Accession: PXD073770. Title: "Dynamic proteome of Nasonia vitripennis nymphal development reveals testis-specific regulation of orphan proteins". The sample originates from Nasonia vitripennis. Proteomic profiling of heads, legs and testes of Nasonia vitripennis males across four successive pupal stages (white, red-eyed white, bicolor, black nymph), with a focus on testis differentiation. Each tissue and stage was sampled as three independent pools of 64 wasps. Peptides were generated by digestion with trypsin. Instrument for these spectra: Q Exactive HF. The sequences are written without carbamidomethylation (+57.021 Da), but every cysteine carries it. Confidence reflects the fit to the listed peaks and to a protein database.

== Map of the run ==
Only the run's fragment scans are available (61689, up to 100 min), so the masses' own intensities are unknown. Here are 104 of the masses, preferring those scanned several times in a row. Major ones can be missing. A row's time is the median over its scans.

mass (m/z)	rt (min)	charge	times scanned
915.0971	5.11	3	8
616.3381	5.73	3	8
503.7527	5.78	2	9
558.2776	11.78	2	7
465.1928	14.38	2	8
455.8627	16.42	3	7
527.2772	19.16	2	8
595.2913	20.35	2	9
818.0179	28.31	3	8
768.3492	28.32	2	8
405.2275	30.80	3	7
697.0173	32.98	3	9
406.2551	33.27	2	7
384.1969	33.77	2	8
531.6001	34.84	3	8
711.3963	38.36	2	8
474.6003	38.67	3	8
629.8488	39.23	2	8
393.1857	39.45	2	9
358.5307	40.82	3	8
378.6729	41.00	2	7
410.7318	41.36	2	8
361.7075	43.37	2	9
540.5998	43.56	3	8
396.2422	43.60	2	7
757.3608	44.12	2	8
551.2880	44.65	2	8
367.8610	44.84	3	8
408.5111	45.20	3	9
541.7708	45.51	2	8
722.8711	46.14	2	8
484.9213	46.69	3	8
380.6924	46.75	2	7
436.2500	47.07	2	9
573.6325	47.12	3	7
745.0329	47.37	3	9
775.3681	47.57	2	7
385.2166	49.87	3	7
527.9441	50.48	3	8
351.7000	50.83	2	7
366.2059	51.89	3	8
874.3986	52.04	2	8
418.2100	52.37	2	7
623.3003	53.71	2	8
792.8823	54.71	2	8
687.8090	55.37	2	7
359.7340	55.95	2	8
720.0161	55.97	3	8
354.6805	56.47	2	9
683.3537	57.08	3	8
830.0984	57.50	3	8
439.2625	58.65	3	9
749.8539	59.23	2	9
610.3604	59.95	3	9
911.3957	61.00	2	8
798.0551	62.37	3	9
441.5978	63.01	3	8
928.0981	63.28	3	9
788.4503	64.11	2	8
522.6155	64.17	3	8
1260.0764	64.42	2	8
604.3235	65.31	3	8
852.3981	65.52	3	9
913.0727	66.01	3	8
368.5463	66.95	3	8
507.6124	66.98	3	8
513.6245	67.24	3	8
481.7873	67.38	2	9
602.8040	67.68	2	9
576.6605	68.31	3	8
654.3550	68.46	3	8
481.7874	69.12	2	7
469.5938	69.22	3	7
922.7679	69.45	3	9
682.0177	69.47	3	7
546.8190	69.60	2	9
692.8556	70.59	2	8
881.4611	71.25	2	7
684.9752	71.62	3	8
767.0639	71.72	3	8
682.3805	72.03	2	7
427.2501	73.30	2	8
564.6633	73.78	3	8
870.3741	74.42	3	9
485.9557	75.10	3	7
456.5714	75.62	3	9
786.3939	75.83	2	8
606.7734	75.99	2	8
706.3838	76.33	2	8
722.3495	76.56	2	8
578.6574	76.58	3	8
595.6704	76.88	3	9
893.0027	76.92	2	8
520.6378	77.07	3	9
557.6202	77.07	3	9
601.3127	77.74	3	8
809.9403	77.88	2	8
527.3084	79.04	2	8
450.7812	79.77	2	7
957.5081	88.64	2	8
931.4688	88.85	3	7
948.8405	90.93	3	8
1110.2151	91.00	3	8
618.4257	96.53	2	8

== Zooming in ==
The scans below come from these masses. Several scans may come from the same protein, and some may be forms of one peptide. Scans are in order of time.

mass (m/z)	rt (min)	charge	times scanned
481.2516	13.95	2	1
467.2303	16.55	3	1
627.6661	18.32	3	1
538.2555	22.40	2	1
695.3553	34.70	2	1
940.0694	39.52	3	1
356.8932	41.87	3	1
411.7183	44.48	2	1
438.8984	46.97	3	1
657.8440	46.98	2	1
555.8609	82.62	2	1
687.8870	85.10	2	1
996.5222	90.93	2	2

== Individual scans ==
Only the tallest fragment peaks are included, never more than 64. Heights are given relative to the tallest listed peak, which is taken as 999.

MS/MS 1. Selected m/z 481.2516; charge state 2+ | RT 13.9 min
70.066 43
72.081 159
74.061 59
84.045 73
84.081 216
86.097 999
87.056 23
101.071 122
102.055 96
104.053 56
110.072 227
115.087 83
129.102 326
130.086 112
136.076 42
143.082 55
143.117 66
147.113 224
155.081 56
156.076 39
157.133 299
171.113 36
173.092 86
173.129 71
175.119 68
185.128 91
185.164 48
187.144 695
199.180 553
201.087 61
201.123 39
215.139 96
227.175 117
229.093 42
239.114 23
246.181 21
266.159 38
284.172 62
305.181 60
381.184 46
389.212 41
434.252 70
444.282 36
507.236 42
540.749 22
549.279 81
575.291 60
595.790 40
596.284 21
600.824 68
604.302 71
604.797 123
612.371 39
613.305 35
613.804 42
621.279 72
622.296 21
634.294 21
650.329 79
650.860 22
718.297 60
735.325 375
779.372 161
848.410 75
Explained peaks: Imm-K-NH3 at 84.08; Imm-L/I at 86.10; Imm-N at 87.06; y1-H2O at 129.10; y1-NH3 at 130.09; y1 at 147.11; a2 at 199.18; y2-NH3 at 201.12; b2 at 227.18; y3 at 305.18; y5 at 507.24; y6 at 621.28; y7-NH3 at 718.30; y7 at 735.33; y8 at 848.41
Ranking:
  LLNNSDSAK - confident
Looks chimeric with: AIETDMRK, 2+, precursor 482.25. Ions: b2 at 185.13; y3 at 434.25; y4 at 549.28; y5 at 650.33; y6 at 779.37

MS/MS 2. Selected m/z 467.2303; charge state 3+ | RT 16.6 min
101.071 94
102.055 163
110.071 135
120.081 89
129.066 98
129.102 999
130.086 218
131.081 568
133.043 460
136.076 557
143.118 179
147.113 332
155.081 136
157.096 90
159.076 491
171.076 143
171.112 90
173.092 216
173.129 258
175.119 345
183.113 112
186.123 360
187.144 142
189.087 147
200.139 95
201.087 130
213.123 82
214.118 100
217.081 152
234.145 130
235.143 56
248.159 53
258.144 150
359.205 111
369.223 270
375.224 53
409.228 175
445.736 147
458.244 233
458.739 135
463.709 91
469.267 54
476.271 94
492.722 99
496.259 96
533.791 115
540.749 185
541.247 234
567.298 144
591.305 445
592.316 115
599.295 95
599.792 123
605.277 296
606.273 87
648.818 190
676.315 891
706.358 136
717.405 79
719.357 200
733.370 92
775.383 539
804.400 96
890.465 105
Explained peaks: -
Ranking: no peptide assigned
A peptide near this m/z would explain some peaks: SAVADDVEK, 2+, precursor 467.23. Ions: y1 at 147.11; b2 at 159.08; b3 at 258.14; y3 at 375.22; y5 at 605.28; y6 at 676.32; y7 at 775.38

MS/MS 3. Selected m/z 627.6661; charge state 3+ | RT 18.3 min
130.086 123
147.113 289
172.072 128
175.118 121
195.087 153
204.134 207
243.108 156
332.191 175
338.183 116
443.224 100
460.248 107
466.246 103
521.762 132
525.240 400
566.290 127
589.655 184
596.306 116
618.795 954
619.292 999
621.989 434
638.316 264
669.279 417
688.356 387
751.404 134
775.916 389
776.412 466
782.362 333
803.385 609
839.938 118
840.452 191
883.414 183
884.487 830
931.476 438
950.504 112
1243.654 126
Explained peaks: y1-NH3 at 130.09; y1 at 147.11; internal-GH at 195.09; y2 at 204.13; y3 at 332.19; y4-NH3 at 443.22; y4 at 460.25; y8++ at 466.25; y9-NH3++ at 521.76; b5 at 525.24; parent-NH3+++ at 621.99; b6 at 638.32; y6 at 688.36; b7 at 751.40; y14++ at 775.92; y14++ isotope at 776.41; y7 at 803.39; y8 at 931.48; b9 at 950.50; y11 at 1243.65
Ranking:
  DSKGHILAQKDDIQQGK - confident

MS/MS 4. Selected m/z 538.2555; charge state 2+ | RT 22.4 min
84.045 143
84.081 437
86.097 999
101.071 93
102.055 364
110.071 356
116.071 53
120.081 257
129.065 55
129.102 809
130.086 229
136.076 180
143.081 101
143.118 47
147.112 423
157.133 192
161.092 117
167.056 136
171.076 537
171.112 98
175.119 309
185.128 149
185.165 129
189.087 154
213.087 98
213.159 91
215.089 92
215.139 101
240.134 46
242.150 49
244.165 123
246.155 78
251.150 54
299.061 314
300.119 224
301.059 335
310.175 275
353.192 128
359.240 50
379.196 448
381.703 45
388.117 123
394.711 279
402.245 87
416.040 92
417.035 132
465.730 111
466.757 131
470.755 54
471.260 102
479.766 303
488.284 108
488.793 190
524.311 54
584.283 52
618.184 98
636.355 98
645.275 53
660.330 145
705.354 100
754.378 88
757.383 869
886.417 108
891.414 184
Explained peaks: Imm-E-H2O at 84.05; Imm-L/I at 86.10; Imm-E at 102.06; a2 at 161.09; b2-H2O at 171.08; y1 at 175.12; b2 at 189.09; y2 at 246.16; b3-H2O at 300.12; y3 at 359.24; y7++ at 379.20; y4-NH3 at 471.26; y4 at 488.28; y6 at 660.33; y7 at 757.38
Ranking:
  STEPGDEIAR via the M+1 peak - confident

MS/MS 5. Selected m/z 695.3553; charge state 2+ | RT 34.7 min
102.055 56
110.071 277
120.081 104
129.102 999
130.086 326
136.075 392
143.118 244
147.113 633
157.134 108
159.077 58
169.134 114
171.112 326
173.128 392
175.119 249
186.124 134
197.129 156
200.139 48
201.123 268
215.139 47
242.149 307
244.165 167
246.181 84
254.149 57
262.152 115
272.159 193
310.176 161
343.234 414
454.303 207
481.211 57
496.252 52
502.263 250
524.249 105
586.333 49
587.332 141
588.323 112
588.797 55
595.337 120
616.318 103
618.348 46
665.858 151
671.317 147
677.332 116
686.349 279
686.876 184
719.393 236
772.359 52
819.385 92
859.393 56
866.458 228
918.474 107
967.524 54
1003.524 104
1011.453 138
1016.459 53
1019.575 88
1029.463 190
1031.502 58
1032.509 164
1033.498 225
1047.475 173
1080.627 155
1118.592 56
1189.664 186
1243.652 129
Explained peaks: Imm-H at 110.07; Imm-F at 120.08; y1-H2O at 129.10; y1-NH3 at 130.09; y1 at 147.11; b2 at 159.08; a3 at 244.17; y2 at 246.18; b3-H2O at 254.15; b3 at 272.16; y3 at 343.23; a5 at 496.25; y9++ at 502.26; b5 at 524.25; y11++ at 616.32; y6 at 618.35; b6 at 671.32; parent-H2O++ at 686.35; y7 at 719.39; b7 at 772.36; b8 at 859.39; y8 at 866.46; y9 at 1003.52; b10-H2O at 1029.46; b10 at 1047.48
Ranking:
  ASLDHFTSSTPVK - confident

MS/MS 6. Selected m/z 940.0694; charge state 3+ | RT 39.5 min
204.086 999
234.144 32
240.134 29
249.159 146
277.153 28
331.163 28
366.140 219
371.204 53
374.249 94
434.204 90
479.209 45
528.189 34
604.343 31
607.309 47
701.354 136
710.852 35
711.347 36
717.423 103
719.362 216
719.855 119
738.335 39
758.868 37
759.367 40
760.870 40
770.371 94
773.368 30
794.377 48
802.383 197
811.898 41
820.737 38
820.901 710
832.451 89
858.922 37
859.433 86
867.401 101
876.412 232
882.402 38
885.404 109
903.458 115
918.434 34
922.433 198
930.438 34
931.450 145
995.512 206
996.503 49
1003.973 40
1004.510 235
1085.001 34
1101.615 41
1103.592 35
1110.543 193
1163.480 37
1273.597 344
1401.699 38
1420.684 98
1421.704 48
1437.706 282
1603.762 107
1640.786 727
Explained peaks: -
Ranking: no confident match

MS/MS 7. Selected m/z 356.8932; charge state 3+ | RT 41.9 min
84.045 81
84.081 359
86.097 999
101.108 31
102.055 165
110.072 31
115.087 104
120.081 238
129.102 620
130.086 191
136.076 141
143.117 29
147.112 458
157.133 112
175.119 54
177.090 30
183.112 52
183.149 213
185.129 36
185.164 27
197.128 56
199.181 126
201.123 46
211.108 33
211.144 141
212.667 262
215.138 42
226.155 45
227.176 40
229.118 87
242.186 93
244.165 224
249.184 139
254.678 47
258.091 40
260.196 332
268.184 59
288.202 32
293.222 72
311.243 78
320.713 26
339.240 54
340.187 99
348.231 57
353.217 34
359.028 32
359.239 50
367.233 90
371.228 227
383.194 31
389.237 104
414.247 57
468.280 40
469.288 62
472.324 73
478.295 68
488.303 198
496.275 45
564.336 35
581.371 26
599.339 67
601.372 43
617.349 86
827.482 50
Explained peaks: Imm-E-H2O at 84.05; Imm-K-NH3 at 84.08; Imm-L/I at 86.10; Imm-K at 101.11; Imm-E at 102.06; y1-H2O at 129.10; y1-NH3 at 130.09; y1 at 147.11; internal-PI-CO at 183.15; internal-EV-CO at 201.12; internal-EV-H2O at 211.11; internal-PI at 211.14; internal-KP at 226.16; internal-EV at 229.12; b2 at 242.19; y2 at 260.20; a3 at 311.24; b3 at 339.24; internal-PIE at 340.19; y3-H2O at 371.23; y3 at 389.24; y7++ at 414.25; internal-KPIE at 468.28; y8-H2O++ at 469.29; y8++ at 478.30; y4 at 488.30; b5-NH3 at 564.34; b5 at 581.37; y5-H2O at 599.34; y5 at 617.35; y7 at 827.48
Ranking:
  LKPIEVELK - confident

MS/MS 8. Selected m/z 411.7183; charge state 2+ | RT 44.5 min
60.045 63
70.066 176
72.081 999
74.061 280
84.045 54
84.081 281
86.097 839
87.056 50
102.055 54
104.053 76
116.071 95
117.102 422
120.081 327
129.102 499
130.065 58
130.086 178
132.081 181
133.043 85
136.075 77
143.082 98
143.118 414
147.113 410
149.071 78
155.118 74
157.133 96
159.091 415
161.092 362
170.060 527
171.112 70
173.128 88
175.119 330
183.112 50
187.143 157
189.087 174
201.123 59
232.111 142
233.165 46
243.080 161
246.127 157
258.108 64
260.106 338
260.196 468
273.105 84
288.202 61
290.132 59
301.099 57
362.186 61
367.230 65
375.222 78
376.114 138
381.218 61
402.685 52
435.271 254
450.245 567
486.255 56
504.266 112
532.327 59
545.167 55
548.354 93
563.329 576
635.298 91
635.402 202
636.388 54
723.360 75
Explained peaks: Imm-V at 72.08; Imm-L/I at 86.10; Imm-F at 120.08; Imm-C(cam) at 133.04; y1 at 175.12; a2 at 232.11; b2 at 260.11; y6++ at 362.19; y4 at 450.25; y5 at 563.33; y6 at 723.36
Ranking:
  VCLGAFR - fairly confident

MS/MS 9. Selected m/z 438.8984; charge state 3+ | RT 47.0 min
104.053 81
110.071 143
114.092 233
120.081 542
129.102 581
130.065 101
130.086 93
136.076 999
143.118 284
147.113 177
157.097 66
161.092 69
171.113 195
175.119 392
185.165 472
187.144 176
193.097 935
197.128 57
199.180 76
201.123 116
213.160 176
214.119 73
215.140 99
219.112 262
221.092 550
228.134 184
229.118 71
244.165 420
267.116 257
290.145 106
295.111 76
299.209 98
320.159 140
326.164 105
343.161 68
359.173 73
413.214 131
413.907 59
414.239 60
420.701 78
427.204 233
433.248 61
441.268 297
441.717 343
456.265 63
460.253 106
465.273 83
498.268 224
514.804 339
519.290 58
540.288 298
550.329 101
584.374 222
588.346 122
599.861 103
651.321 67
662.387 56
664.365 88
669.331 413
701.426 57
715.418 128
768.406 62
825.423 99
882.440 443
Explained peaks: Imm-H at 110.07; internal-GV-CO at 129.10; Imm-Y at 136.08; internal-LG-CO at 143.12; internal-GV at 157.10; internal-LG at 171.11; y1 at 175.12; internal-VL-CO at 185.17; a2 at 193.10; internal-VE-CO at 201.12; internal-VL at 213.16; internal-GGV at 214.12; b2 at 221.09; internal-LGG at 228.13; internal-VE at 229.12; y2 at 290.15; b3 at 320.16; y5-H2O++ at 326.16; internal-GGVE at 343.16; y7++ at 413.21; y3 at 427.20; b4 at 433.25; y9++ at 498.27; y4 at 540.29; y5-H2O at 651.32; y5 at 669.33; y6 at 768.41; y7 at 825.42; y8 at 882.44
Ranking:
  GYVLGGVELHDR - confident

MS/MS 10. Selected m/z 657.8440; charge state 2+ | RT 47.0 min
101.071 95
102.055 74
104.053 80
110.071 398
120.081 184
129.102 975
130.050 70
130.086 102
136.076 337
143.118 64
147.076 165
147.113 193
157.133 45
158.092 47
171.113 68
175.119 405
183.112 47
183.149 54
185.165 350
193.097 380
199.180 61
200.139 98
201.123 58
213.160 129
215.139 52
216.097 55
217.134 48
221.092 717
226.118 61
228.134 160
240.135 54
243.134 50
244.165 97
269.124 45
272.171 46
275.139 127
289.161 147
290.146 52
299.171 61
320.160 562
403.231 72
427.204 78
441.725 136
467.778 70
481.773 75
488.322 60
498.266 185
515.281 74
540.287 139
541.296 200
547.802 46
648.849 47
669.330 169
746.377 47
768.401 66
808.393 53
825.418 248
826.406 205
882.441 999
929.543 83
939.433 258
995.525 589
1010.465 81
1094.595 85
Same neutral mass as scan 9, at another charge and at about the same time. Recurring here: scan 9's y2, y3, y4, y5, y6, y7, y8 and y9++.
Explained peaks: Imm-E at 102.06; Imm-H at 110.07; Imm-Y at 136.08; internal-LG-CO at 143.12; y1-NH3 at 158.09; internal-LG at 171.11; y1 at 175.12; internal-VL-CO at 185.17; a2 at 193.10; internal-VL at 213.16; internal-EL-CO at 215.14; b2 at 221.09; internal-LGG at 228.13; internal-EL at 243.13; y2 at 290.15; b3 at 320.16; y3 at 427.20; y8++ at 441.73; y9++ at 498.27; y4 at 540.29; y10++ at 547.80; y5 at 669.33; y6 at 768.40; y7-NH3 at 808.39; y7 at 825.42; y8 at 882.44; y9 at 995.53; y10 at 1094.60
Ranking:
  GYVLGGVELHDR - confident

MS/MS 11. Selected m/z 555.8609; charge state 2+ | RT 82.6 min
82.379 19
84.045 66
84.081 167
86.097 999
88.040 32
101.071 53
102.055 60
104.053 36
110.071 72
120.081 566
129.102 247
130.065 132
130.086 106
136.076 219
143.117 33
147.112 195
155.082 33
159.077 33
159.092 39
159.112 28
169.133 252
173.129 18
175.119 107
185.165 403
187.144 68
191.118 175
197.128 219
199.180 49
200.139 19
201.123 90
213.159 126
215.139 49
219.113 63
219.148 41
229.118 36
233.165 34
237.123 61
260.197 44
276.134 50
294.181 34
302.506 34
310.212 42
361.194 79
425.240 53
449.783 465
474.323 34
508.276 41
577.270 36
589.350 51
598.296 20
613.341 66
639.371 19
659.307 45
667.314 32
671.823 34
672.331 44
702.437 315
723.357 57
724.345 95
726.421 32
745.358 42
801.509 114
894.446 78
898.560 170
Explained peaks: Imm-K-NH3 at 84.08; Imm-L/I at 86.10; Imm-D at 88.04; y1-H2O at 129.10; y1-NH3 at 130.09; y1 at 147.11; internal-VP-CO at 169.13; a2 at 185.17; internal-TI-CO at 187.14; internal-VP at 197.13; internal-LD-CO at 201.12; b2 at 213.16; internal-TI at 215.14; internal-LD at 229.12; y2 at 260.20; b3 at 310.21; internal-PVLD at 425.24; y8++ at 449.78; y4 at 474.32; y5 at 589.35; internal-PVLDTI at 639.37; y6 at 702.44; y7 at 801.51; y8 at 898.56
Ranking:
  LVPVLDTILK - confident

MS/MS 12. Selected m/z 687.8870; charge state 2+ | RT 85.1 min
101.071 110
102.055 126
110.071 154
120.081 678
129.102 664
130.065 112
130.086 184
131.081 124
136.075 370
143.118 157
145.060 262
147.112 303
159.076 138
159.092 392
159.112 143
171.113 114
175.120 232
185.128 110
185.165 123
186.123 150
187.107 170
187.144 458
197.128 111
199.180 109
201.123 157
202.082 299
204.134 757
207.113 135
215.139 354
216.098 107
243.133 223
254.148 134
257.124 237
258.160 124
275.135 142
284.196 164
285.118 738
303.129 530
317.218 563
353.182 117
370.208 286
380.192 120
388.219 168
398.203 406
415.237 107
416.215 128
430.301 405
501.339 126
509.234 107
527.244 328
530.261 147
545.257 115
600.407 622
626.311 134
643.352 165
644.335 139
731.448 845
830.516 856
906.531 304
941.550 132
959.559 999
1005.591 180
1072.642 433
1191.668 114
Explained peaks: Imm-E at 102.06; y1-H2O at 129.10; y1-NH3 at 130.09; internal-GT-CO at 131.08; internal-GL-CO at 143.12; b2 at 145.06; y1 at 147.11; internal-GT at 159.08; internal-GL at 171.11; y2-H2O at 186.12; y2-NH3 at 187.11; internal-TL-CO at 187.14; internal-TL-H2O at 197.13; b3 at 202.08; y2 at 204.13; internal-TL at 215.14; internal-GGT at 216.10; internal-LE at 243.13; a4 at 275.14; internal-GLL at 284.20; b4-H2O at 285.12; b4 at 303.13; y3 at 317.22; a5 at 388.22; b5-H2O at 398.20; internal-MGLL at 415.24; b5 at 416.22; y4 at 430.30; b6-H2O at 527.24; b6 at 545.26; y6 at 600.41; b7-H2O at 626.31; y7 at 731.45; y8 at 830.52; y9-H2O at 941.55; y9 at 959.56; y10 at 1072.64
Ranking:
  SGGTLEVMGLLLGK - confident

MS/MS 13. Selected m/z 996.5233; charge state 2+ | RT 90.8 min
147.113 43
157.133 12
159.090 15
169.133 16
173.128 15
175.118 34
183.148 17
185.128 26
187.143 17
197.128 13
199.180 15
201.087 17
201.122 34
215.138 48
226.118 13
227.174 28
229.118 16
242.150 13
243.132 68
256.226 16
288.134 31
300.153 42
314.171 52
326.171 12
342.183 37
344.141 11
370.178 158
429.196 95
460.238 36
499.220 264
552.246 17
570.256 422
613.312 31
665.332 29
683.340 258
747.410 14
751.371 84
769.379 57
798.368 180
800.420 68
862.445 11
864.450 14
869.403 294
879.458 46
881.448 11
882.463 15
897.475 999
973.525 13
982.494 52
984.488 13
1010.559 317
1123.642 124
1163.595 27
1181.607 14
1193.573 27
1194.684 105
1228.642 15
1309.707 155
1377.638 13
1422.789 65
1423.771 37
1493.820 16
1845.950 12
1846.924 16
Explained peaks: y1 at 147.11; b2 at 242.15; y7-H2O at 751.37; y7 at 769.38; y8-H2O at 864.45; y8 at 882.46; b9 at 982.49; y9 at 1010.56; b17 at 1845.95
Ranking:
  QLMTSHGRAKLVDGSYTK - doubtful

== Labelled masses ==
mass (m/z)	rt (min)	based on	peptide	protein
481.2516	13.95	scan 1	LLNNSDSAK	Nucleolar protein 4 helical domain-containing protein (A0A7M7PZI3)
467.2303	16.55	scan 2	unassigned	-
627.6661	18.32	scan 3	DSKGHILAQKDDIQQGK	GOLD domain-containing protein (A0A7M7J2I1)
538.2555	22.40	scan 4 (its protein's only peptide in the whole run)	STEPGDEIAR via the M+1 peak	Nuclear pore protein (A0A7M7G7Q7) (rests on one peptide)
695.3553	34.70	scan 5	ASLDHFTSSTPVK	Nucleolar protein 4 helical domain-containing protein (A0A7M7PZI3)
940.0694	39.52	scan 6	unassigned	-
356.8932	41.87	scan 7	LKPIEVELK	GOLD domain-containing protein (A0A7M7J2I1)
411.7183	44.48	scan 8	VCLGAFR	COP9 signalosome complex subunit 5 (A0A7M7PZ86)
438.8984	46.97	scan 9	GYVLGGVELHDR	COP9 signalosome complex subunit 5 (A0A7M7PZ86)
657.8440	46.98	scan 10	GYVLGGVELHDR	COP9 signalosome complex subunit 5 (A0A7M7PZ86)
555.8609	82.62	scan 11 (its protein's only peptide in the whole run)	LVPVLDTILK	GRIP domain-containing protein (A0A7M7H9V6) (rests on one peptide)
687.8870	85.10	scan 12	SGGTLEVMGLLLGK	COP9 signalosome complex subunit 5 (A0A7M7PZ86)
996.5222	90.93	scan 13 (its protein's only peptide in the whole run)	QLMTSHGRAKLVDGSYTK (only a guess)	RNA-directed DNA polymerase (A0A7M7H8F6), if the peptide is right (rests on one peptide)

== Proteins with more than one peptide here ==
- Scans 1 and 5: 2 peptides of Nucleolar protein 4 helical domain-containing protein (A0A7M7PZI3). These scans cover residues 417-429 and 475-483 of its 608 residues.
- Scans 3 and 7: 2 peptides of GOLD domain-containing protein (100114539, A0A7M7J2I1). These scans cover residues 62-78 and 135-143 of its 210 residues.
- Scans 8, 9, 10 and 12: 3 peptides of COP9 signalosome complex subunit 5 (A0A7M7PZ86). These scans cover residues 114-127, 224-230 and 326-337 of its 390 residues.